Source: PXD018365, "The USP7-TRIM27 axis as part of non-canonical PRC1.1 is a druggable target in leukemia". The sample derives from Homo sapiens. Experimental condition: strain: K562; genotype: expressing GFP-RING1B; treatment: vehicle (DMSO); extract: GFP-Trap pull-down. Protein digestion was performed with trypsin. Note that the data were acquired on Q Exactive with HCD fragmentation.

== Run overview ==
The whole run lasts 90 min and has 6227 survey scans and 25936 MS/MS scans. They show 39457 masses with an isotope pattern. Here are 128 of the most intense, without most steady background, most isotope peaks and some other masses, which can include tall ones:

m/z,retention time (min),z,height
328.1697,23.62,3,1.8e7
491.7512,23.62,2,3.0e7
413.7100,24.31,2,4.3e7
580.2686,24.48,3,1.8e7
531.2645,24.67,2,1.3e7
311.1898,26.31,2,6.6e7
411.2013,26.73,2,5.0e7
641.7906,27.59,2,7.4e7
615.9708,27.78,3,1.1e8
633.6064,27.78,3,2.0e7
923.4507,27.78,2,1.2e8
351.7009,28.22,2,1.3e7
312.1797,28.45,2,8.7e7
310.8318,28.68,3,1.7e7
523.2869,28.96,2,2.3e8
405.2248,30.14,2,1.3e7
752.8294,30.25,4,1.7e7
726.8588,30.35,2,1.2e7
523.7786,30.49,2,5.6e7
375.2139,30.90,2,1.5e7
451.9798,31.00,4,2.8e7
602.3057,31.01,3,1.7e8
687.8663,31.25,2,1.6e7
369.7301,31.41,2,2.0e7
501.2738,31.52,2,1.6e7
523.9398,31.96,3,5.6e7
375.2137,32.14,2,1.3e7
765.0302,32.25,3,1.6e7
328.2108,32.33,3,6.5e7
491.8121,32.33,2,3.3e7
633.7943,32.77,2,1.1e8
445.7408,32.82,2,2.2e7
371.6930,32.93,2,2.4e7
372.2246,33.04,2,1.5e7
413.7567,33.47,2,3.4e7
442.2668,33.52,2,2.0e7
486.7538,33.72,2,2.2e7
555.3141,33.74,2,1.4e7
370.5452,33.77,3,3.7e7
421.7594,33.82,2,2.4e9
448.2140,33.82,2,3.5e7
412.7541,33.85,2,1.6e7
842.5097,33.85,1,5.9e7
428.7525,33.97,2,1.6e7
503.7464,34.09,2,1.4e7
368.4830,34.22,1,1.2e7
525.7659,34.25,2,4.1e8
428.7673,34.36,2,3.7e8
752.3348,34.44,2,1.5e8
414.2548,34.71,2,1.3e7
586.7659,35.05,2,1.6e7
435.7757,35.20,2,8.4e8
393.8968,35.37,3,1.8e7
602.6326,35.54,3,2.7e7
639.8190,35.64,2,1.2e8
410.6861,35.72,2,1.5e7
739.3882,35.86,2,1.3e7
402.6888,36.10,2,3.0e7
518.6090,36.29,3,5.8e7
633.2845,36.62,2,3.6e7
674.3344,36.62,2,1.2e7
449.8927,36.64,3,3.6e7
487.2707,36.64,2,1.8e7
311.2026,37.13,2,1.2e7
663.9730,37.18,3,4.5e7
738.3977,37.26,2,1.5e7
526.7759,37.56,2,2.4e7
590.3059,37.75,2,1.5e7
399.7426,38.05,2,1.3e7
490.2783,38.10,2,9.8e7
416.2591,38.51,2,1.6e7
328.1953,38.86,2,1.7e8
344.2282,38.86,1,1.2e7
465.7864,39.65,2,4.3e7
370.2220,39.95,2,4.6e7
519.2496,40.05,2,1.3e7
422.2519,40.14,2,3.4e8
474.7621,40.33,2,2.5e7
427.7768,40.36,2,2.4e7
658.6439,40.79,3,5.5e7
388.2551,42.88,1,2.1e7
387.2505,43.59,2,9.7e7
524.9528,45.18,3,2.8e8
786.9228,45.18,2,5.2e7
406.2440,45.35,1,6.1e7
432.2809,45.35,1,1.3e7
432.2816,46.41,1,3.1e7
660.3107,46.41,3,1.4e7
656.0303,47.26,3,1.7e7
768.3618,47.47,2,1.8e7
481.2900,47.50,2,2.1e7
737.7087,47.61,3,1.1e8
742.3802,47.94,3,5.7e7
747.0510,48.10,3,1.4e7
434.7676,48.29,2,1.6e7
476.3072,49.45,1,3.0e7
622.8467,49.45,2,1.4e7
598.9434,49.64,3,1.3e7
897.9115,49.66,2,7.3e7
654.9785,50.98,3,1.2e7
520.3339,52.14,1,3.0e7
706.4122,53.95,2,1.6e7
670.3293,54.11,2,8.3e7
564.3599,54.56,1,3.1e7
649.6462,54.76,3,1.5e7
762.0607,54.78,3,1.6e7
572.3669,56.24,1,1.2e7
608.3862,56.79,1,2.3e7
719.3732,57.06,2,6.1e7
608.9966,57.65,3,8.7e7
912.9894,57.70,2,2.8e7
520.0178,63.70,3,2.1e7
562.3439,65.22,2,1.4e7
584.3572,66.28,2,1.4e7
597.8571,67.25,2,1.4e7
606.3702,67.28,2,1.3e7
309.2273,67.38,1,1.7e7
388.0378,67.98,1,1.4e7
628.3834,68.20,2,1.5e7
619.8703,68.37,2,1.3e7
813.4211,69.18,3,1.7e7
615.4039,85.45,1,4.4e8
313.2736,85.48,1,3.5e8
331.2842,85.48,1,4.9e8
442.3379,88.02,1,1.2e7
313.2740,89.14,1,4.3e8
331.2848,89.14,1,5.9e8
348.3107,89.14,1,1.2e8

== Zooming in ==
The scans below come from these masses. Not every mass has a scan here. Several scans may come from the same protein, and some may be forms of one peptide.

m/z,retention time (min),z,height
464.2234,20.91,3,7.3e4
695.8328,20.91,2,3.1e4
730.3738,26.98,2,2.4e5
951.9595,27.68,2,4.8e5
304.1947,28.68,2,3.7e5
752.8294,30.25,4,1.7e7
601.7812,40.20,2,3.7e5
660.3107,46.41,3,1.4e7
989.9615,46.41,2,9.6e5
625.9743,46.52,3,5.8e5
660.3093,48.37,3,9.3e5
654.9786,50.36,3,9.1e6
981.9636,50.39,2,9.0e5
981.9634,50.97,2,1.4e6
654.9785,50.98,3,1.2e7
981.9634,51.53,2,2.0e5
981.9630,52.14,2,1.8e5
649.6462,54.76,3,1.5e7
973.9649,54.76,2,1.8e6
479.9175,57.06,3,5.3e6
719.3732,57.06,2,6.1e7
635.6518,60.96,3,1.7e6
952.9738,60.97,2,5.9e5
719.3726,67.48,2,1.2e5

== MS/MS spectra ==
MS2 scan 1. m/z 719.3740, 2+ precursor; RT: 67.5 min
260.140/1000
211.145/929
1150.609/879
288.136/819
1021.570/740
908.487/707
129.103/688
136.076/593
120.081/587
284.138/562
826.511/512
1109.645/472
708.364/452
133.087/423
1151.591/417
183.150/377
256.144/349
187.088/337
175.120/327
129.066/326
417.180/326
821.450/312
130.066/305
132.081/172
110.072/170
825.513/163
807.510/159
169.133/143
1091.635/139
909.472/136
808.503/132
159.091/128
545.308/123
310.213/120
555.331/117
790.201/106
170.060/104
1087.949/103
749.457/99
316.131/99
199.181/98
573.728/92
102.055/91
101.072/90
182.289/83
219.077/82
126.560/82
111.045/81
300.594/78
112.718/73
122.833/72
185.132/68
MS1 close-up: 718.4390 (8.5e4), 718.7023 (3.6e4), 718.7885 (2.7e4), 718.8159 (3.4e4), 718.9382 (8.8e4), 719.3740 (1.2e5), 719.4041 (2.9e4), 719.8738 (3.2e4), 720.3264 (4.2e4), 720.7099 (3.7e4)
Fragment annotation: 175.120 = y1 +R | 545.308 = y4 +ELQ | 708.364 = y5 +Y | 821.450 = y6 +L | 908.487 = y7 +S | 1021.570 = y8 +L | 1150.609 = y9 +E | 288.136 = b2 +TW | 417.180 = b3 +E | 260.140 = a2 | 316.131 = int WE | 101.072 = immonium Q | 102.055 = immonium E | 136.076 = immonium Y | 159.091 = immonium W
Ranked matches: {"TWELSLYELQR": "high, 99%"}

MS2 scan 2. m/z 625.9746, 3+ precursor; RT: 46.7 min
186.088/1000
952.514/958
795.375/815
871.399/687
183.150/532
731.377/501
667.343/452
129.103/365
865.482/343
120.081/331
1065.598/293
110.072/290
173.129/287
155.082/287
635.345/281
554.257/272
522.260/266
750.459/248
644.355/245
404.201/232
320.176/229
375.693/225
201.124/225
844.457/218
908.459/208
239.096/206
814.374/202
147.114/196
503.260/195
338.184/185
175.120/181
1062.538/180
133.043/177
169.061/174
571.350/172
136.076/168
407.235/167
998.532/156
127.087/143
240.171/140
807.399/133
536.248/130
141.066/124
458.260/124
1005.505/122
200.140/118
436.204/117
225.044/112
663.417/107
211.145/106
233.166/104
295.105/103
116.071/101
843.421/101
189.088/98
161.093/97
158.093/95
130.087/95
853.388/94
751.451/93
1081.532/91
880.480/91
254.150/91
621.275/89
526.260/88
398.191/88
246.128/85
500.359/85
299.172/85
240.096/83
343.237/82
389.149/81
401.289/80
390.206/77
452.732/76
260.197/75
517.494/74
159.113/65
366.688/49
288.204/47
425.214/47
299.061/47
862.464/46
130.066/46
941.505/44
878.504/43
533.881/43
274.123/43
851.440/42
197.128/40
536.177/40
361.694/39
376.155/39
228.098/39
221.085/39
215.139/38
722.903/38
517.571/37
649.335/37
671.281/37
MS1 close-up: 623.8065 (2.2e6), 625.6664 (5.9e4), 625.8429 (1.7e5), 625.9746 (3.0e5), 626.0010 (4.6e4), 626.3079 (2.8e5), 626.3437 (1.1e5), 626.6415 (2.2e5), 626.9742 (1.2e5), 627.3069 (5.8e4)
Fragment annotation: 147.114 = y1 +K | 260.197 = y2 +L | 407.235 = y3 +M[Oxidation] | 522.260 = y4 +D | 635.345 = y5 +L | 795.375 = y6 +C[Carbamidomethyl] | 398.191 = y6²⁺ | 908.459 = y7 +I | 1005.505 = y8 +P | 503.260 = y8²⁺ | 338.184 = b3 +LHS | 621.275 = b10²⁺ | 129.103 = y1-H2O | 130.087 = y1-NH3 | 343.237 = y3-CH4SO | 390.206 = y3-NH3 | 458.260 = y4-CH4SO | 571.350 = y5-CH4SO | 731.377 = y6-CH4SO | 844.457 = y7-CH4SO | 320.176 = b3-H2O | 376.155 = int LDM[Oxidation] | 389.149 = int C[Carbamidomethyl]LD | 110.072 = immonium H | 133.043 = immonium C(cam)
Ranked matches: {"LHSELMC[Carbamidomethyl]PIC[Carbamidomethyl]LDM[Oxidation]LK": "fairly high, 90%"}

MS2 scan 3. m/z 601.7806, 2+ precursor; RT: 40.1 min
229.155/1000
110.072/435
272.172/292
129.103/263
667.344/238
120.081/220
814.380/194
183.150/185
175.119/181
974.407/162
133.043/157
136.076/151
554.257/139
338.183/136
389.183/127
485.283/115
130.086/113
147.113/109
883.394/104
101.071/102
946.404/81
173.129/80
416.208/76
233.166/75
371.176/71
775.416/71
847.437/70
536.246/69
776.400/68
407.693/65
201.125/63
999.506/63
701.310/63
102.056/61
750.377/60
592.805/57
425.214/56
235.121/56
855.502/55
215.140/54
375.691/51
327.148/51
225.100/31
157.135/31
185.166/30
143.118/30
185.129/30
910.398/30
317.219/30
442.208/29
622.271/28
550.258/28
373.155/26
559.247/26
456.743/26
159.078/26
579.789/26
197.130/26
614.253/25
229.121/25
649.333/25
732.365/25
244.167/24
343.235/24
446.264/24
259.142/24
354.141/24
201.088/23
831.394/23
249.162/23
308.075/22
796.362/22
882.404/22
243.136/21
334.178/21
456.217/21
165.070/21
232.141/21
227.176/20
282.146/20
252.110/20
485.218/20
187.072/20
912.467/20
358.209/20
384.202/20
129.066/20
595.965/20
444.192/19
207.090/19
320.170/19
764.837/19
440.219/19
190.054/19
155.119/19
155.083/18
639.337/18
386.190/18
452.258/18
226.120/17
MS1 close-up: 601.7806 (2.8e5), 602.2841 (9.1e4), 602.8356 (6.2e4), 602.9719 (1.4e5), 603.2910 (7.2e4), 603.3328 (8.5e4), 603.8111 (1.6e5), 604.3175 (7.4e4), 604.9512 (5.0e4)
Fragment annotation: 229.155 = y2 +PI | 389.183 = y3 +C[Carbamidomethyl] | 201.125 = b2 +SL | 338.183 = b3 +H | 425.214 = b4 +S | 554.257 = b5 +E | 667.344 = b6 +L | 334.178 = b6²⁺ | 814.380 = b7 +M[Oxidation] | 407.693 = b7²⁺ | 974.407 = b8 +C[Carbamidomethyl] | 371.176 = y3-H2O | 320.170 = b3-H2O | 536.246 = b5-H2O | 649.333 = b6-H2O | 750.377 = b7-CH4SO | 796.362 = b7-H2O | 173.129 = a2 | 354.141 = int HSE | 102.056 = immonium E | 110.072 = immonium H | 133.043 = immonium C(cam)
Ranked matches: {"SLHSELM[Oxidation]C[Carbamidomethyl]PI": "high, 99%"}

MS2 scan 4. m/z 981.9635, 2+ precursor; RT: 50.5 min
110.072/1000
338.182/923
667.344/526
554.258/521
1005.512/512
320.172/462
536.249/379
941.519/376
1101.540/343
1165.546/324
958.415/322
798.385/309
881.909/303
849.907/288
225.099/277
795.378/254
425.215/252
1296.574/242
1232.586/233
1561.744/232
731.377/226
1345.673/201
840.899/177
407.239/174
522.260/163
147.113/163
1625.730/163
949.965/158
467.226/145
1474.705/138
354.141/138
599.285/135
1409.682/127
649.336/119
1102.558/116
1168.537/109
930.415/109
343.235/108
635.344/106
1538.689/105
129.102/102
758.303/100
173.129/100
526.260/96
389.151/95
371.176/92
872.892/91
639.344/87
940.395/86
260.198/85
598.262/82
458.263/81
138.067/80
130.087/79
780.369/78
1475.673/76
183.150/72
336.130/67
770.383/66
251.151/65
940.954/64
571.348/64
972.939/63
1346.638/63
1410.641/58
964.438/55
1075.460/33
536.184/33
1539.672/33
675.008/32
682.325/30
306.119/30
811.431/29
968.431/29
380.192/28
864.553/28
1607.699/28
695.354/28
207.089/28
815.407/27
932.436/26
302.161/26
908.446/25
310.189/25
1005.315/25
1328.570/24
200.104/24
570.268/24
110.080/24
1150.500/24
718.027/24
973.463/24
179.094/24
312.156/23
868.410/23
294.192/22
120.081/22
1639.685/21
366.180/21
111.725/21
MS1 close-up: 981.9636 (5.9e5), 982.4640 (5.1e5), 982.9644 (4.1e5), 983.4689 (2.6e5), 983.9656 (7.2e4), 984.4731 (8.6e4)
Compared with scan 2, this peptide measures about 87.01 Da heavier. Recurring here: scan 2's y1, y2, y3, y4, y5, y6, y7 and y8.
Fragment annotation: 147.113 = y1 +K | 260.198 = y2 +L | 407.239 = y3 +M[Oxidation] | 522.260 = y4 +D | 635.344 = y5 +L | 795.378 = y6 +C[Carbamidomethyl] | 908.446 = y7 +I | 1005.512 = y8 +P | 1165.546 = y9 +C[Carbamidomethyl] | 1296.574 = y10 +M | 1409.682 = y11 +L | 1538.689 = y12 +E | 1625.730 = y13 +S | 881.909 = y14²⁺ +H | 338.182 = b3 +SLH | 425.215 = b4 +S | 554.258 = b5 +E | 667.344 = b6 +L | 798.385 = b7 +M | 958.415 = b8 +C[Carbamidomethyl] | 1168.537 = b10 +PI | 1328.570 = b11 +C[Carbamidomethyl] | 129.102 = y1-H2O | 130.087 = y1-NH3 | 343.235 = y3-CH4SO | 458.263 = y4-CH4SO | 571.348 = y5-CH4SO | 731.377 = y6-CH4SO | 941.519 = y8-CH4SO | 1101.540 = y9-CH4SO | 1232.586 = y10-CH4SO | 1345.673 = y11-CH4SO | 1474.705 = y12-CH4SO | 1561.744 = y13-CH4SO | 849.907 = y14-CH4SO²⁺ | 872.892 = y14-H2O²⁺ | 320.172 = b3-H2O | 536.249 = b5-H2O | 649.336 = b6-H2O | 780.369 = b7-H2O | 940.395 = b8-H2O | 173.129 = a2 | 310.189 = a3 | 526.260 = a5 | 639.344 = a6 | 770.383 = a7 | 930.415 = a8 | 949.965 = precursor-CH4SO²⁺ | 973.463 = precursor-NH3²⁺ | 207.089 = int HS-H2O | 225.099 = int HS | 251.151 = int LH | 336.130 = int HSE-H2O | 354.141 = int HSE | 371.176 = int C[Carbamidomethyl]PI | 389.151 = int C[Carbamidomethyl]LD | 467.226 = int LHSE | 536.184 = int C[Carbamidomethyl]LDM[Oxidation] | 599.285 = int PIC[Carbamidomethyl]LD | 110.072 = immonium H
Ranked matches: {"SLHSELMC[Carbamidomethyl]PIC[Carbamidomethyl]LDM[Oxidation]LK": "high, 99%"}

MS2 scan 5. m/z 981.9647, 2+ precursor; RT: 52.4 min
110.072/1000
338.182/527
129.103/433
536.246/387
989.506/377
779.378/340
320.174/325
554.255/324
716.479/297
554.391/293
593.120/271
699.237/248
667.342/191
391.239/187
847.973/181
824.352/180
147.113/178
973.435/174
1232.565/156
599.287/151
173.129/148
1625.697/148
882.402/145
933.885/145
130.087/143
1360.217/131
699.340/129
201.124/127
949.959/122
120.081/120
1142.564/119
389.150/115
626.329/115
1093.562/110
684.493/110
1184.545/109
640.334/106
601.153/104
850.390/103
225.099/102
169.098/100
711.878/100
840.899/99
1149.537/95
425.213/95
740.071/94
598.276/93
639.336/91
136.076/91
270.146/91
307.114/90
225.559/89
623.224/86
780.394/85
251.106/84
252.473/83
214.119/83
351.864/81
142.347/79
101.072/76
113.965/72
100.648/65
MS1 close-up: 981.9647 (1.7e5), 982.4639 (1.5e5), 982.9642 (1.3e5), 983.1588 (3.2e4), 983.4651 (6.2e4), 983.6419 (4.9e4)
Same precursor as scan 4, but 2 min later. A modification may sit on another residue here, which would move the fragments between the two sites. The peaks in common include scan 4's b3, b4, b5, b6 and y1.
Fragment annotation: 147.113 = y1 +K | 391.239 = y3 +ML | 779.378 = y6 +C[Carbamidomethyl]LD | 989.506 = y8 +PI | 1149.537 = y9 +C[Carbamidomethyl] | 201.124 = b2 +SL | 338.182 = b3 +H | 425.213 = b4 +S | 554.255 = b5 +E | 667.342 = b6 +L | 1184.545 = b10 | 129.103 = y1-H2O | 130.087 = y1-NH3 | 320.174 = b3-H2O | 536.246 = b5-H2O | 173.129 = a2 | 949.959 = precursor-CH4SO²⁺ | 973.435 = precursor-NH3²⁺ | 225.099 = int HS | 389.150 = int C[Carbamidomethyl]LD | 599.287 = int PIC[Carbamidomethyl]LD | 110.072 = immonium H
Ranked matches: {"SLHSELM[Oxidation]C[Carbamidomethyl]PIC[Carbamidomethyl]LDMLK": "high, 99%"}

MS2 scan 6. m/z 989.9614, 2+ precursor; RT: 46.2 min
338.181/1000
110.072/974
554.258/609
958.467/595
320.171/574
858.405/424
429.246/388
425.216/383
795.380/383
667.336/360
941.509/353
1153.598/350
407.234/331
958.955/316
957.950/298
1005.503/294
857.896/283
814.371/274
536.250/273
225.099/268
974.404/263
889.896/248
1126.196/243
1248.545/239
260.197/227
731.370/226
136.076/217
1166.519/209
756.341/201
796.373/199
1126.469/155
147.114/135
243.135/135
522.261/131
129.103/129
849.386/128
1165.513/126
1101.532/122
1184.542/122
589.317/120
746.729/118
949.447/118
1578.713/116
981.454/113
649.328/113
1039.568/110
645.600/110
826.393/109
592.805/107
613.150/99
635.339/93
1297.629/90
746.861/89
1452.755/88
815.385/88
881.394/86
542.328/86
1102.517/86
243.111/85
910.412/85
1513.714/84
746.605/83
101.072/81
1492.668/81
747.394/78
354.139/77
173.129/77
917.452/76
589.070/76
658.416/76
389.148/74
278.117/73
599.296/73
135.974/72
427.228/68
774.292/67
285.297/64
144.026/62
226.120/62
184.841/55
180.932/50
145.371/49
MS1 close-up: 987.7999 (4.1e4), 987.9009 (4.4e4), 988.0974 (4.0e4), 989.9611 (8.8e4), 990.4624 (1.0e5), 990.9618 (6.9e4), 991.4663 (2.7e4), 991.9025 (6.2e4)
Relative to scan 5, the neutral mass is about 15.99 Da heavier. Recurring here: that scan's b3, b4, b5, b6, b10 and y1. Shifted by that mass: that scan's y3 to 407.234, y6 to 795.380, y8 to 1005.503.
Fragment annotation: 147.114 = y1 +K | 260.197 = y2 +L | 407.234 = y3 +M[Oxidation] | 522.261 = y4 +D | 635.339 = y5 +L | 795.380 = y6 +C[Carbamidomethyl] | 1005.503 = y8 +PI | 889.896 = y14²⁺ | 338.181 = b3 +SLH | 425.216 = b4 +S | 554.258 = b5 +E | 667.336 = b6 +L | 814.371 = b7 +M[Oxidation] | 974.404 = b8 +C[Carbamidomethyl] | 1184.542 = b10 +PI | 129.103 = y1-H2O | 731.370 = y6-CH4SO | 941.509 = y8-CH4SO | 857.896 = y14-CH4SO²⁺ | 881.394 = y14-NH3²⁺ | 320.171 = b3-H2O | 536.250 = b5-H2O | 649.328 = b6-H2O | 796.373 = b7-H2O | 910.412 = b8-CH4SO | 1166.519 = b10-H2O | 173.129 = a2 | 981.454 = precursor-NH3²⁺ | 225.099 = int HS | 243.135 = int EL | 354.139 = int HSE | 389.148 = int C[Carbamidomethyl]LD | 110.072 = immonium H | 858.405 = y14-CH4SO²⁺+i
Ranked matches: {"SLHSELM[Oxidation]C[Carbamidomethyl]PIC[Carbamidomethyl]LDM[Oxidation]LK": "high, 99%"}

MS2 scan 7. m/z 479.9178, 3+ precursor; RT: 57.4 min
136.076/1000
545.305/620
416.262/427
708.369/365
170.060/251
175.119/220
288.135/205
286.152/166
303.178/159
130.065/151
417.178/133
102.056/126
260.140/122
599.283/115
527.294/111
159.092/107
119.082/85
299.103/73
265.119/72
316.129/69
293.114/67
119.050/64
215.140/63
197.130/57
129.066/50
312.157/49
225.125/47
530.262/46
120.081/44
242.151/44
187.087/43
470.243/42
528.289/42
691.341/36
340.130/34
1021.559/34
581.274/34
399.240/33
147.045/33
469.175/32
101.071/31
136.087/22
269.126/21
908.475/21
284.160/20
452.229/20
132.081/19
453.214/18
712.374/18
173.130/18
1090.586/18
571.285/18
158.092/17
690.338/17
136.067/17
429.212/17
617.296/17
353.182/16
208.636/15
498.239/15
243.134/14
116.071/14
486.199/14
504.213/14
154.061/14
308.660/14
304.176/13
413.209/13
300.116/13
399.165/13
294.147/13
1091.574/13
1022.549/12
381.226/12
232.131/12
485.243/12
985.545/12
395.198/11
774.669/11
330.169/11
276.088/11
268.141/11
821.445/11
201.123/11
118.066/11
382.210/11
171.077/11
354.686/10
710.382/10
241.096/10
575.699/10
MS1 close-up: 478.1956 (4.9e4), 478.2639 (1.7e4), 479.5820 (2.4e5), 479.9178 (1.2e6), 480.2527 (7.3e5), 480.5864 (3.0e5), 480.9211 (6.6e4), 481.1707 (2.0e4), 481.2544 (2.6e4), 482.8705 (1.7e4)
The same neutral mass as scan 1, at another charge, but 10 min earlier. The peaks in common include scan 1's b2, b3, y1, y4, y5 and y6.
Fragment annotation: 175.119 = y1 +R | 303.178 = y2 +Q | 416.262 = y3 +L | 208.636 = y3²⁺ | 545.305 = y4 +E | 708.369 = y5 +Y | 354.686 = y5²⁺ | 821.445 = y6 +L | 288.135 = b2 +TW | 417.178 = b3 +E | 530.262 = b4 +L | 617.296 = b5 +S | 158.092 = y1-NH3 | 286.152 = y2-NH3 | 399.240 = y3-NH3 | 527.294 = y4-H2O | 691.341 = y5-NH3 | 399.165 = b3-H2O | 599.283 = b5-H2O | 712.374 = b6-H2O | 260.140 = a2 | 173.130 = int LS-CO | 201.123 = int LS | 215.140 = int EL-CO | 225.125 = int EL-H2O | 242.151 = int LQ | 243.134 = int EL | 265.119 = int YE-CO | 293.114 = int YE | 312.157 = int ELS-H2O | 316.129 = int WE | 330.169 = int ELS | 429.212 = int WEL | 101.071 = immonium Q | 102.056 = immonium E | 136.076 = immonium Y | 159.092 = immonium W
Ranked matches: {"TWELSLYELQR": "high, 99%"}

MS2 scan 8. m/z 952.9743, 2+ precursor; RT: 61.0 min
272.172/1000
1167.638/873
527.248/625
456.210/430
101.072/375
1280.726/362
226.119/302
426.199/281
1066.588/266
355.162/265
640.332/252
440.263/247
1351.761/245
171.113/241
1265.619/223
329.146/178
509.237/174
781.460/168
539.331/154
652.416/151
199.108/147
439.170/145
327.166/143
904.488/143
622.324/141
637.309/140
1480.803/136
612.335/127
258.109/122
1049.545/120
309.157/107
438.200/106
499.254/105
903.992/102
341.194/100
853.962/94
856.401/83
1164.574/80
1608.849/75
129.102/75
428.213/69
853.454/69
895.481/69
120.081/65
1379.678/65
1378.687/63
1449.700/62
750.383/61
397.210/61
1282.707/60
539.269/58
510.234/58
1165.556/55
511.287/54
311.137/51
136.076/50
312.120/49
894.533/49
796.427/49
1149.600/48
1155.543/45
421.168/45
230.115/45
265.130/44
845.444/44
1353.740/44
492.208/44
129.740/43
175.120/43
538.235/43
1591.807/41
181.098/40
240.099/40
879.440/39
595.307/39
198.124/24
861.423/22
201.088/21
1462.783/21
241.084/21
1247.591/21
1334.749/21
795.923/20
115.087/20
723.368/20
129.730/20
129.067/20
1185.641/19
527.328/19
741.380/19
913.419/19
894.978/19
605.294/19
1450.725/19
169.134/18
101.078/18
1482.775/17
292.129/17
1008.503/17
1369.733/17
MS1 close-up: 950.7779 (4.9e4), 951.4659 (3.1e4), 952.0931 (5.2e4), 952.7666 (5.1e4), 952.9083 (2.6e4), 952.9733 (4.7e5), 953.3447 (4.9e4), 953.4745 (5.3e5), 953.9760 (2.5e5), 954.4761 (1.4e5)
Fragment annotation: 175.120 = y1 +R | 272.172 = y2 +P | 439.170 = y3 +S[Phospho] | 538.235 = y4 +V | 637.309 = y5 +V | 750.383 = y6 +I | 879.440 = y7 +E | 1049.545 = y9 +GL | 1164.574 = y10 +D | 1265.619 = y11 +T | 1378.687 = y12 +I | 199.108 = b2 +TP | 327.166 = b3 +Q | 456.210 = b4 +E | 527.248 = b5 +A | 640.332 = b6 +I | 741.380 = b7 +T | 856.401 = b8 +D | 913.419 = b9 +G | 1155.543 = b11 +LE | 341.194 = y3-H3PO4 | 440.263 = y4-H3PO4 | 539.331 = y5-H3PO4 | 652.416 = y6-H3PO4 | 781.460 = y7-H3PO4 | 861.423 = y7-H2O | 894.533 = y8-H3PO4 | 1066.588 = y10-H3PO4 | 1167.638 = y11-H3PO4 | 1247.591 = y11-H2O | 1280.726 = y12-H3PO4 | 1351.761 = y13-H3PO4 | 1480.803 = y14-H3PO4 | 1608.849 = y15-H3PO4 | 853.454 = y16-H3PO4²⁺ | 181.098 = b2-H2O | 309.157 = b3-H2O | 438.200 = b4-H2O | 509.237 = b5-H2O | 622.324 = b6-H2O | 723.368 = b7-H2O | 1008.503 = b10-H2O | 171.113 = a2 | 428.213 = a4 | 499.254 = a5 | 612.335 = a6 | 903.992 = precursor-H3PO4²⁺ | 198.124 = int PQ-CO | 201.088 = int EA | 226.119 = int PQ | 230.115 = int QE-CO | 240.099 = int QE-H2O | 258.109 = int QE | 311.137 = int QEA-H2O | 329.146 = int QEA | 355.162 = int PQE | 426.199 = int PQEA | 101.072 = immonium Q | 853.962 = y16-H3PO4²⁺+i | 904.488 = precursor-H3PO4²⁺+i
Ranked matches: {"TPQEAITDGLEIVVS[Phospho]PR": "high, 99%"}

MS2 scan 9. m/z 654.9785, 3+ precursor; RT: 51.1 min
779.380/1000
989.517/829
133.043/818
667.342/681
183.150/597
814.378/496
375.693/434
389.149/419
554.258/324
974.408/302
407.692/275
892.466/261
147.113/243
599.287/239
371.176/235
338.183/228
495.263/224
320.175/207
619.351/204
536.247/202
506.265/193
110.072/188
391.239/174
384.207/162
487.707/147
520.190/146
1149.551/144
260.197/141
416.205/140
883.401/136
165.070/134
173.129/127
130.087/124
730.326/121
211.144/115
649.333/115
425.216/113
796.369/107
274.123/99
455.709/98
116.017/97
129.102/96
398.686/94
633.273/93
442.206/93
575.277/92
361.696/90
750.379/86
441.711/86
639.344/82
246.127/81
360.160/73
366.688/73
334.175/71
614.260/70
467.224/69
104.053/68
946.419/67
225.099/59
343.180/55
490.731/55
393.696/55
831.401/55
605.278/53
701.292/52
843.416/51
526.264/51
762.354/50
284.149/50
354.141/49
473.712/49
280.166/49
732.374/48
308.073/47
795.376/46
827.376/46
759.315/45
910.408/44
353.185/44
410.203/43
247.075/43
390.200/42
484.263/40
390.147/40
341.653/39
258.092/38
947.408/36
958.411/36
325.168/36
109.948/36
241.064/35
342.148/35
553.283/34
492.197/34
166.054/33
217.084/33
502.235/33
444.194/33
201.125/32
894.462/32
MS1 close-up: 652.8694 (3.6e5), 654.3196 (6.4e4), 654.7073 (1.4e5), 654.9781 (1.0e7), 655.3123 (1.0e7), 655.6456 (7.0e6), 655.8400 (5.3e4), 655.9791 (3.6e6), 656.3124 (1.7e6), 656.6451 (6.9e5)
Same neutral mass as scan 5, in a different charge state. The peaks in common include scan 5's b4, b5, b6, y1, y3, y6, y8 and y9.
Fragment annotation: 147.113 = y1 +K | 260.197 = y2 +L | 391.239 = y3 +M | 506.265 = y4 +D | 619.351 = y5 +L | 779.380 = y6 +C[Carbamidomethyl] | 892.466 = y7 +I | 989.517 = y8 +P | 495.263 = y8²⁺ | 1149.551 = y9 +C[Carbamidomethyl] | 575.277 = y9²⁺ | 201.125 = b2 +SL | 338.183 = b3 +H | 425.216 = b4 +S | 554.258 = b5 +E | 667.342 = b6 +L | 334.175 = b6²⁺ | 814.378 = b7 +M[Oxidation] | 407.692 = b7²⁺ | 974.408 = b8 +C[Carbamidomethyl] | 487.707 = b8²⁺ | 129.102 = y1-H2O | 130.087 = y1-NH3 | 762.354 = y6-NH3 | 320.175 = b3-H2O | 536.247 = b5-H2O | 649.333 = b6-H2O | 325.168 = b6-H2O²⁺ | 750.379 = b7-CH4SO | 796.369 = b7-H2O | 398.686 = b7-H2O²⁺ | 910.408 = b8-CH4SO | 173.129 = a2 | 526.264 = a5 | 639.344 = a6 | 946.419 = a8 | 183.150 = int PI-CO | 211.144 = int PI | 217.084 = int SE | 225.099 = int HS | 246.127 = int IC[Carbamidomethyl]-CO | 247.075 = int DM | 258.092 = int C[Carbamidomethyl]P | 274.123 = int IC[Carbamidomethyl] | 308.073 = int M[Oxidation]C[Carbamidomethyl] | 354.141 = int HSE | 360.160 = int LDM | 371.176 = int C[Carbamidomethyl]PI | 389.149 = int C[Carbamidomethyl]LD | 467.224 = int LHSE | 484.263 = int PIC[Carbamidomethyl]L | 502.235 = int IC[Carbamidomethyl]LD | 520.190 = int C[Carbamidomethyl]LDM | 599.287 = int PIC[Carbamidomethyl]LD | 730.326 = int PIC[Carbamidomethyl]LDM | 104.053 = immonium M | 110.072 = immonium H | 133.043 = immonium C(cam)
Ranked matches: {"SLHSELM[Oxidation]C[Carbamidomethyl]PIC[Carbamidomethyl]LDMLK": "high, 99%"}

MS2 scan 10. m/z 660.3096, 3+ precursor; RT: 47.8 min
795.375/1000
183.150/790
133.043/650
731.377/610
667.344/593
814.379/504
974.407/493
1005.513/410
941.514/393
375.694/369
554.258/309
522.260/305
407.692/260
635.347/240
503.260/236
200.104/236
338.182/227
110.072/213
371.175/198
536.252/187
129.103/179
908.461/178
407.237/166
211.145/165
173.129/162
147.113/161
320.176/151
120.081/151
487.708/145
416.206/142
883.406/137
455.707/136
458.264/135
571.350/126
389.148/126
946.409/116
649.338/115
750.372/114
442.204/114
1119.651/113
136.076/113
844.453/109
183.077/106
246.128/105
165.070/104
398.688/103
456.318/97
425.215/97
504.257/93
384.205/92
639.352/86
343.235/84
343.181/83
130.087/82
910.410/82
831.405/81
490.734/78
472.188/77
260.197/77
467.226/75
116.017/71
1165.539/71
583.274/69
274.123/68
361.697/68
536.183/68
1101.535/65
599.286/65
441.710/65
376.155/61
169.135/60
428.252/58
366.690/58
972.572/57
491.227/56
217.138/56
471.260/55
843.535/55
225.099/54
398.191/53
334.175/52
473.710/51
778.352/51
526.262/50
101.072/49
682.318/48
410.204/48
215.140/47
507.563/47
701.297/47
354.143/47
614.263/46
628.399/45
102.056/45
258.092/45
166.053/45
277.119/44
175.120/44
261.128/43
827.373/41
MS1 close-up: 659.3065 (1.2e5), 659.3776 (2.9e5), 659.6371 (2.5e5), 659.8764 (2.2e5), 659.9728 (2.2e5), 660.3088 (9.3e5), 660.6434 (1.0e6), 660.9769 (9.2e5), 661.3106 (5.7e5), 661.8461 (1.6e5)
The same neutral mass as scan 6, at another charge, but 2 min later. The peaks in common include that scan's b8, y1, y2, y3, y4, y5, y6 and y8.
Fragment annotation: 147.113 = y1 +K | 260.197 = y2 +L | 407.237 = y3 +M[Oxidation] | 522.260 = y4 +D | 635.347 = y5 +L | 795.375 = y6 +C[Carbamidomethyl] | 398.191 = y6²⁺ | 908.461 = y7 +I | 1005.513 = y8 +P | 503.260 = y8²⁺ | 1165.539 = y9 +C[Carbamidomethyl] | 583.274 = y9²⁺ | 338.182 = b3 +SLH | 425.215 = b4 +S | 554.258 = b5 +E | 667.344 = b6 +L | 334.175 = b6²⁺ | 814.379 = b7 +M[Oxidation] | 407.692 = b7²⁺ | 974.407 = b8 +C[Carbamidomethyl] | 487.708 = b8²⁺ | 129.103 = y1-H2O | 130.087 = y1-NH3 | 343.235 = y3-CH4SO | 458.264 = y4-CH4SO | 571.350 = y5-CH4SO | 731.377 = y6-CH4SO | 778.352 = y6-NH3 | 941.514 = y8-CH4SO | 471.260 = y8-CH4SO²⁺ | 320.176 = b3-H2O | 536.252 = b5-H2O | 649.338 = b6-H2O | 398.688 = b7-H2O²⁺ | 910.410 = b8-CH4SO | 173.129 = a2 | 526.262 = a5 | 639.352 = a6 | 946.409 = a8 | 183.150 = int PI-CO | 211.145 = int PI | 225.099 = int HS | 246.128 = int IC[Carbamidomethyl]-CO | 258.092 = int C[Carbamidomethyl]P | 261.128 = int LM[Oxidation] | 274.123 = int IC[Carbamidomethyl] | 354.143 = int HSE | 371.175 = int C[Carbamidomethyl]PI | 376.155 = int LDM[Oxidation] | 389.148 = int C[Carbamidomethyl]LD | 467.226 = int LHSE | 536.183 = int C[Carbamidomethyl]LDM[Oxidation] | 599.286 = int PIC[Carbamidomethyl]LD | 102.056 = immonium E | 110.072 = immonium H | 133.043 = immonium C(cam)
Ranked matches: {"SLHSELM[Oxidation]C[Carbamidomethyl]PIC[Carbamidomethyl]LDM[Oxidation]LK": "high, 99%"}

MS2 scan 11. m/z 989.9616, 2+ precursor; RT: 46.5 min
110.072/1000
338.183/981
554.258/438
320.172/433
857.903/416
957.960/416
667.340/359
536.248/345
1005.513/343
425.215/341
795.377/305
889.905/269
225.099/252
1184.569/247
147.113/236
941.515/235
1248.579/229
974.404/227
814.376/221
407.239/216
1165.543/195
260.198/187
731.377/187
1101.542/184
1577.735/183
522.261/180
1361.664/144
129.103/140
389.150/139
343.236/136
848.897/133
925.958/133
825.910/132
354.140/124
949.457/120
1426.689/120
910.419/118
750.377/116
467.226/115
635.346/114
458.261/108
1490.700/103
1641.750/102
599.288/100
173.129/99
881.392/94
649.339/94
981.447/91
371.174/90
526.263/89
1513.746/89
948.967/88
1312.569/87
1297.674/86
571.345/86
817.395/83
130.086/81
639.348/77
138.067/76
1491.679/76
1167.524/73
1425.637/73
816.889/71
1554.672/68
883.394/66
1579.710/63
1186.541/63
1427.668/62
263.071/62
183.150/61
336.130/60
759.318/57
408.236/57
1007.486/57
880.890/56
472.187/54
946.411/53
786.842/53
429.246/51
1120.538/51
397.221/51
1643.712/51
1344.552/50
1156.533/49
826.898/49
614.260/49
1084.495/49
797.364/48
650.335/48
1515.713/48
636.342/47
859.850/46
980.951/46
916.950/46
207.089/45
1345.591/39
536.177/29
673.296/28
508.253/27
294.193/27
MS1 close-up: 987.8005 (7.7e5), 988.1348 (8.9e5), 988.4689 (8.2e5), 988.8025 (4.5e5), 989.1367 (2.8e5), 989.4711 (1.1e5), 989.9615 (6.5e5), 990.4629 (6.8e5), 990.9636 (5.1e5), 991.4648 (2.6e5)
Same precursor as scan 6 and at about the same time. Shared peaks include that scan's y1, y2, y3, y4, y5, y6, y8 and y14²⁺.
Fragment annotation: 147.113 = y1 +K | 260.198 = y2 +L | 407.239 = y3 +M[Oxidation] | 522.261 = y4 +D | 635.346 = y5 +L | 795.377 = y6 +C[Carbamidomethyl] | 1005.513 = y8 +PI | 1165.543 = y9 +C[Carbamidomethyl] | 1312.569 = y10 +M[Oxidation] | 1425.637 = y11 +L | 1641.750 = y13 +SE | 889.905 = y14²⁺ +H | 338.183 = b3 +SLH | 425.215 = b4 +S | 554.258 = b5 +E | 667.340 = b6 +L | 814.376 = b7 +M[Oxidation] | 974.404 = b8 +C[Carbamidomethyl] | 786.842 = b13²⁺ | 129.103 = y1-H2O | 130.086 = y1-NH3 | 343.236 = y3-CH4SO | 458.261 = y4-CH4SO | 571.345 = y5-CH4SO | 731.377 = y6-CH4SO | 941.515 = y8-CH4SO | 1101.542 = y9-CH4SO | 1248.579 = y10-CH4SO | 1361.664 = y11-CH4SO | 1490.700 = y12-CH4SO | 1577.735 = y13-CH4SO | 857.903 = y14-CH4SO²⁺ | 880.890 = y14-H2O²⁺ | 881.392 = y14-NH3²⁺ | 320.172 = b3-H2O | 536.248 = b5-H2O | 649.339 = b6-H2O | 750.377 = b7-CH4SO | 173.129 = a2 | 397.221 = a4 | 526.263 = a5 | 639.348 = a6 | 946.411 = a8 | 957.960 = precursor-CH4SO²⁺ | 980.951 = precursor-H2O²⁺ | 981.447 = precursor-NH3²⁺ | 207.089 = int HS-H2O | 225.099 = int HS | 263.071 = int DM[Oxidation] | 336.130 = int HSE-H2O | 354.140 = int HSE | 371.174 = int C[Carbamidomethyl]PI | 389.150 = int C[Carbamidomethyl]LD | 467.226 = int LHSE | 599.288 = int PIC[Carbamidomethyl]LD | 110.072 = immonium H
Ranked matches: {"SLHSELM[Oxidation]C[Carbamidomethyl]PIC[Carbamidomethyl]LDM[Oxidation]LK": "high, 99%"}

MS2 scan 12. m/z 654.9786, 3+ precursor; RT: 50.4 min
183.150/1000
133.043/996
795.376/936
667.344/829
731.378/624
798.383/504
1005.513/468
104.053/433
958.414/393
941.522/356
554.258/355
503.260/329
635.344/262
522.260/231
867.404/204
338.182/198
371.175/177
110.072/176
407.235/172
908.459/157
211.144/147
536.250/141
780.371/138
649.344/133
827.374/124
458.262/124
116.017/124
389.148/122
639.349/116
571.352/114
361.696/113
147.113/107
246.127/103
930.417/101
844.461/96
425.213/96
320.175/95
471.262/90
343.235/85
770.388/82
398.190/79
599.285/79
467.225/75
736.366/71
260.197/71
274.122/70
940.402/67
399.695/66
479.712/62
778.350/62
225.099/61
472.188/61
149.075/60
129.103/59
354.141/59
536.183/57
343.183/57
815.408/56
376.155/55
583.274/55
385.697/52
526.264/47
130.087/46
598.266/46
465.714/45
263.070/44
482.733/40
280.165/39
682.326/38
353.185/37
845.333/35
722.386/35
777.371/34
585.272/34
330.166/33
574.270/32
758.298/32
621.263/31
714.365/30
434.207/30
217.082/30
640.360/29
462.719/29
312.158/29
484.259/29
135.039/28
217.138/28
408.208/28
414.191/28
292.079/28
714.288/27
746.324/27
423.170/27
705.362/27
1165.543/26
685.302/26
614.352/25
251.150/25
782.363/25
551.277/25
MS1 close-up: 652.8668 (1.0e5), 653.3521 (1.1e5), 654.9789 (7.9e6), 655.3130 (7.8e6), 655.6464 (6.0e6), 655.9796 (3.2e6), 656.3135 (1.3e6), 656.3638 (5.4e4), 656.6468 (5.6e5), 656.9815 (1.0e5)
Same precursor as scan 9. A modification may sit on another residue here, which would move the fragments between the two sites. Shared peaks include that scan's b3, b4, b5, b6, y1 and y2.
Fragment annotation: 147.113 = y1 +K | 260.197 = y2 +L | 407.235 = y3 +M[Oxidation] | 522.260 = y4 +D | 635.344 = y5 +L | 795.376 = y6 +C[Carbamidomethyl] | 398.190 = y6²⁺ | 908.459 = y7 +I | 1005.513 = y8 +P | 503.260 = y8²⁺ | 1165.543 = y9 +C[Carbamidomethyl] | 583.274 = y9²⁺ | 338.182 = b3 +SLH | 425.213 = b4 +S | 554.258 = b5 +E | 667.344 = b6 +L | 798.383 = b7 +M | 399.695 = b7²⁺ | 958.414 = b8 +C[Carbamidomethyl] | 479.712 = b8²⁺ | 129.103 = y1-H2O | 130.087 = y1-NH3 | 343.235 = y3-CH4SO | 458.262 = y4-CH4SO | 731.378 = y6-CH4SO | 777.371 = y6-H2O | 778.350 = y6-NH3 | 844.461 = y7-CH4SO | 471.262 = y8-CH4SO²⁺ | 551.277 = y9-CH4SO²⁺ | 574.270 = y9-H2O²⁺ | 320.175 = b3-H2O | 536.250 = b5-H2O | 780.371 = b7-H2O | 940.402 = b8-H2O | 526.264 = a5 | 639.349 = a6 | 770.388 = a7 | 930.417 = a8 | 183.150 = int PI-CO | 211.144 = int PI | 217.082 = int SE | 225.099 = int HS | 246.127 = int IC[Carbamidomethyl]-CO | 251.150 = int LH | 263.070 = int DM[Oxidation] | 274.122 = int IC[Carbamidomethyl] | 292.079 = int MC[Carbamidomethyl] | 312.158 = int SEL-H2O | 330.166 = int SEL | 354.141 = int HSE | 371.175 = int C[Carbamidomethyl]PI | 376.155 = int LDM[Oxidation] | 389.148 = int C[Carbamidomethyl]LD | 467.225 = int LHSE | 484.259 = int PIC[Carbamidomethyl]L | 536.183 = int C[Carbamidomethyl]LDM[Oxidation] | 599.285 = int PIC[Carbamidomethyl]LD | 746.324 = int PIC[Carbamidomethyl]LDM[Oxidation] | 104.053 = immonium M | 110.072 = immonium H | 133.043 = immonium C(cam)
Ranked matches: {"SLHSELMC[Carbamidomethyl]PIC[Carbamidomethyl]LDM[Oxidation]LK": "high, 99%"}

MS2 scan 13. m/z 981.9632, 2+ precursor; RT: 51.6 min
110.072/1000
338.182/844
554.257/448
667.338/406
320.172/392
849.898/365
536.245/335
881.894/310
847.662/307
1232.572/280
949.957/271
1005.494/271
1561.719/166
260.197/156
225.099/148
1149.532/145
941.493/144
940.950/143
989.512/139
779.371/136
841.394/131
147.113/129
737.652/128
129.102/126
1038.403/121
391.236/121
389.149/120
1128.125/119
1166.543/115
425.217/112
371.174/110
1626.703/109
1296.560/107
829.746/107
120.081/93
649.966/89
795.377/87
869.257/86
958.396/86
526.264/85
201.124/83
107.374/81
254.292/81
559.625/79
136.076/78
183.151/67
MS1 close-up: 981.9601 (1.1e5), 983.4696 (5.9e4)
The same precursor as scan 4. A modification may sit on another residue here, which would move the fragments between the two sites. Recurring here: scan 4's b3, b4, b5, b6, y1, y2, y10 and y14²⁺.
Fragment annotation: 147.113 = y1 +K | 260.197 = y2 +L | 391.236 = y3 +M | 779.371 = y6 +C[Carbamidomethyl]LD | 989.512 = y8 +PI | 1149.532 = y9 +C[Carbamidomethyl] | 1296.560 = y10 +M[Oxidation] | 881.894 = y14²⁺ | 201.124 = b2 +SL | 338.182 = b3 +H | 425.217 = b4 +S | 554.257 = b5 +E | 667.338 = b6 +L | 129.102 = y1-H2O | 1232.572 = y10-CH4SO | 849.898 = y14-CH4SO²⁺ | 320.172 = b3-H2O | 536.245 = b5-H2O | 1166.543 = b10-H2O | 526.264 = a5 | 949.957 = precursor-CH4SO²⁺ | 225.099 = int HS | 371.174 = int C[Carbamidomethyl]PI | 389.149 = int C[Carbamidomethyl]LD | 110.072 = immonium H
Ranked matches: {"SLHSELM[Oxidation]C[Carbamidomethyl]PIC[Carbamidomethyl]LDMLK": "high, 99%"}

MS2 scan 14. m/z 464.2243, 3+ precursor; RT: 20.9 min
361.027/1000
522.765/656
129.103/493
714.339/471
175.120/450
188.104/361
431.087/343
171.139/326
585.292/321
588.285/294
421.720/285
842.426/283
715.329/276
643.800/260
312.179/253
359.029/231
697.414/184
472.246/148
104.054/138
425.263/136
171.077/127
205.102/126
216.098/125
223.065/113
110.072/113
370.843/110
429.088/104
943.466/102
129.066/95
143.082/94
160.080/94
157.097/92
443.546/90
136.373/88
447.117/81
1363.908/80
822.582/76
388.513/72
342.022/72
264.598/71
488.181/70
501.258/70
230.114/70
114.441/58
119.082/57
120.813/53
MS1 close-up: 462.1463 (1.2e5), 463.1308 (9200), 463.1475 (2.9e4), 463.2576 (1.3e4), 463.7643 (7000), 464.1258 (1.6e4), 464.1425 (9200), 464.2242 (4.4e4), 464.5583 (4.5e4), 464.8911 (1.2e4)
Fragment annotation: 175.120 = y1 +R | 312.179 = y2 +H | 425.263 = y3 +L | 585.292 = y4 +C[Carbamidomethyl] | 714.339 = y5 +E | 842.426 = y6 +K | 421.720 = y6²⁺ | 943.466 = y7 +T | 472.246 = y7²⁺ | 522.765 = y8²⁺ +T | 588.285 = y9²⁺ +M | 216.098 = b2 +NT | 188.104 = a2 | 104.054 = immonium M | 110.072 = immonium H
Ranked matches: {"NTMTTKEC[Carbamidomethyl]LHR": "high, 99%"}

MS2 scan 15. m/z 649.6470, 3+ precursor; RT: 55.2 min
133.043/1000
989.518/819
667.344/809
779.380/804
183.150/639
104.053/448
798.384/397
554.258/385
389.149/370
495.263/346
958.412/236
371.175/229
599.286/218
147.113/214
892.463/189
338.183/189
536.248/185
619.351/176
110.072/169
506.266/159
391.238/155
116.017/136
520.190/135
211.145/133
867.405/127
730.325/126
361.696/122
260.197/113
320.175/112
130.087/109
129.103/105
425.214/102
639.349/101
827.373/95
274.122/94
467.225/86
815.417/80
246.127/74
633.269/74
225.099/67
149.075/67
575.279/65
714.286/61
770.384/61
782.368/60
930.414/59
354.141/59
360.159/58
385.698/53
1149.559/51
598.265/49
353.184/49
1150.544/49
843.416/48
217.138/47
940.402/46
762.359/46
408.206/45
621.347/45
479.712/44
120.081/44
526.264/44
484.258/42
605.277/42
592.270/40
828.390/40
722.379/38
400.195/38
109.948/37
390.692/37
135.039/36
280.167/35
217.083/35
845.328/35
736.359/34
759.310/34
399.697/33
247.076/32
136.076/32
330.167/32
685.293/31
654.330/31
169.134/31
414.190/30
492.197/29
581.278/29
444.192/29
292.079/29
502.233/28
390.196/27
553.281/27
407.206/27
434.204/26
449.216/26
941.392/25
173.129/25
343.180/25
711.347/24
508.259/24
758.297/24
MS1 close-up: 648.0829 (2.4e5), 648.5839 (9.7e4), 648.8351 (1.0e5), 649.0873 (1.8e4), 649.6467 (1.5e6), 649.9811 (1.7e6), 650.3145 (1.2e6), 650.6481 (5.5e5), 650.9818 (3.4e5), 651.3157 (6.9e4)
Compared with scan 13, the neutral mass is about 15.99 Da lighter. The peaks in common include that scan's b4, b5, b6, y1, y2, y3, y6 and y8.
Fragment annotation: 147.113 = y1 +K | 260.197 = y2 +L | 391.238 = y3 +M | 506.266 = y4 +D | 619.351 = y5 +L | 779.380 = y6 +C[Carbamidomethyl] | 390.196 = y6²⁺ | 892.463 = y7 +I | 989.518 = y8 +P | 495.263 = y8²⁺ | 1149.559 = y9 +C[Carbamidomethyl] | 575.279 = y9²⁺ | 338.183 = b3 +SLH | 425.214 = b4 +S | 554.258 = b5 +E | 667.344 = b6 +L | 798.384 = b7 +M | 399.697 = b7²⁺ | 958.412 = b8 +C[Carbamidomethyl] | 479.712 = b8²⁺ | 129.103 = y1-H2O | 130.087 = y1-NH3 | 762.359 = y6-NH3 | 320.175 = b3-H2O | 407.206 = b4-H2O | 536.248 = b5-H2O | 390.692 = b7-H2O²⁺ | 940.402 = b8-H2O | 1150.544 = b10-H2O | 173.129 = a2 | 526.264 = a5 | 639.349 = a6 | 770.384 = a7 | 930.414 = a8 | 183.150 = int PI-CO | 211.145 = int PI | 217.083 = int SE | 225.099 = int HS | 246.127 = int IC[Carbamidomethyl]-CO | 247.076 = int DM | 274.122 = int IC[Carbamidomethyl] | 292.079 = int MC[Carbamidomethyl] | 330.167 = int SEL | 354.141 = int HSE | 360.159 = int LDM | 371.175 = int C[Carbamidomethyl]PI | 389.149 = int C[Carbamidomethyl]LD | 467.225 = int LHSE | 484.258 = int PIC[Carbamidomethyl]L | 502.233 = int IC[Carbamidomethyl]LD | 520.190 = int C[Carbamidomethyl]LDM | 599.286 = int PIC[Carbamidomethyl]LD | 730.325 = int PIC[Carbamidomethyl]LDM | 104.053 = immonium M | 110.072 = immonium H | 133.043 = immonium C(cam)
Ranked matches: {"SLHSELMC[Carbamidomethyl]PIC[Carbamidomethyl]LDMLK": "high, 99%"}

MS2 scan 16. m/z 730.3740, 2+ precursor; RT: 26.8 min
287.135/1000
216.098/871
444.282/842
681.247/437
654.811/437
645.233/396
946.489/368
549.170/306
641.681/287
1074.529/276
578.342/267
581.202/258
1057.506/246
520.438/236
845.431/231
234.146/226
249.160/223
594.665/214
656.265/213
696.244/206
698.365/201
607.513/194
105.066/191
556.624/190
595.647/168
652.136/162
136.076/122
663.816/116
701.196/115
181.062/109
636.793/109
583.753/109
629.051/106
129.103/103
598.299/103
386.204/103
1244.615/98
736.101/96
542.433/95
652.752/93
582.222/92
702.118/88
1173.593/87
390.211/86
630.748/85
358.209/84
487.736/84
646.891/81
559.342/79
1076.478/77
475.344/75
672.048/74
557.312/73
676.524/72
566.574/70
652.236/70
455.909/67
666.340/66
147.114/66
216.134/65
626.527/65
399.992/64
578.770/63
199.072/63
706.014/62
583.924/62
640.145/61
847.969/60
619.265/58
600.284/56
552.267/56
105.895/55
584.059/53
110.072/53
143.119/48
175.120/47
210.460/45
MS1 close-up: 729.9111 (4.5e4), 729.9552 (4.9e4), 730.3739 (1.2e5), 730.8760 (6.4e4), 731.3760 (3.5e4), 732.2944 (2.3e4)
Fragment annotation: 147.114 = y1 +K | 234.146 = y2 +S | 444.282 = y4 +PL | 845.431 = y8 | 946.489 = y9 +T | 1074.529 = y10 +Q | 1173.593 = y11 +V | 216.098 = b2 +SQ | 287.135 = b3 +A | 386.204 = b4 +V | 129.103 = y1-H2O | 216.134 = y2-H2O | 1057.506 = y10-NH3 | 199.072 = b2-NH3 | 358.209 = a4
Ranked matches: {"SQAVQTN[Deamidated]GTQPLSK": "fairly high, 90%", "SQAVQTNGTQ[Deamidated]PLSK": "very low, 5%"}

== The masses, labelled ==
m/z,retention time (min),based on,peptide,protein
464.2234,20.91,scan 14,NTMTTKEC[Carbamidomethyl]LHR,RNF2 (or a close relative)
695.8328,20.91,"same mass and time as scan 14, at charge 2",NTMTTKEC[Carbamidomethyl]LHR,RNF2 (or a close relative)
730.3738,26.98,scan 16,SQAVQTN[Deamidated]GTQPLSK (site uncertain),RNF2
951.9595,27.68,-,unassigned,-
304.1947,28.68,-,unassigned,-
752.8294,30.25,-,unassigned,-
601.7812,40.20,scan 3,SLHSELM[Oxidation]C[Carbamidomethyl]PI,RNF2 (or a close relative)
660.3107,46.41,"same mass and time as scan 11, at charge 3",SLHSELM[Oxidation]C[Carbamidomethyl]PIC[Carbamidomethyl]LDM[Oxidation]LK,RNF2 (or a close relative)
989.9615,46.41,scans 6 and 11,SLHSELM[Oxidation]C[Carbamidomethyl]PIC[Carbamidomethyl]LDM[Oxidation]LK,RNF2 (or a close relative)
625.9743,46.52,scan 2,LHSELMC[Carbamidomethyl]PIC[Carbamidomethyl]LDM[Oxidation]LK,RNF2 (or a close relative)
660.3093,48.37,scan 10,SLHSELM[Oxidation]C[Carbamidomethyl]PIC[Carbamidomethyl]LDM[Oxidation]LK,RNF2 (or a close relative)
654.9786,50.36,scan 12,SLHSELMC[Carbamidomethyl]PIC[Carbamidomethyl]LDM[Oxidation]LK,RNF2 (or a close relative)
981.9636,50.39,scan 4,SLHSELMC[Carbamidomethyl]PIC[Carbamidomethyl]LDM[Oxidation]LK,RNF2 (or a close relative)
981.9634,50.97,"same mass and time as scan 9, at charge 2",SLHSELM[Oxidation]C[Carbamidomethyl]PIC[Carbamidomethyl]LDMLK,RNF2 (or a close relative)
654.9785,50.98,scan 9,SLHSELM[Oxidation]C[Carbamidomethyl]PIC[Carbamidomethyl]LDMLK,RNF2 (or a close relative)
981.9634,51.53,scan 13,SLHSELM[Oxidation]C[Carbamidomethyl]PIC[Carbamidomethyl]LDMLK,RNF2 (or a close relative)
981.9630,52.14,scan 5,SLHSELM[Oxidation]C[Carbamidomethyl]PIC[Carbamidomethyl]LDMLK,RNF2 (or a close relative)
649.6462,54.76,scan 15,SLHSELMC[Carbamidomethyl]PIC[Carbamidomethyl]LDMLK,RNF2 (or a close relative)
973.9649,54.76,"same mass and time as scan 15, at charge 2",SLHSELMC[Carbamidomethyl]PIC[Carbamidomethyl]LDMLK,RNF2 (or a close relative)
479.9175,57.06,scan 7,TWELSLYELQR,RNF2
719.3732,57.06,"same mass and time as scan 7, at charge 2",TWELSLYELQR,RNF2
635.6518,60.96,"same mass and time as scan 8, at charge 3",TPQEAITDGLEIVVS[Phospho]PR,RNF2
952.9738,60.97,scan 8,TPQEAITDGLEIVVS[Phospho]PR,RNF2
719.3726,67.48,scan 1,TWELSLYELQR,RNF2

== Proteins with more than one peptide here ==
- Scans 1, 2, 3, 4, 5, 6, 7, 8, 9, 10, 11, 12, 13, 14, 15 and 16: 7 peptides of E3 ubiquitin-protein ligase RING2 (RNF2, Q99496). These scans cover residues 2-70 of its 336 residues. 4 of the peptides could also come from a close relative.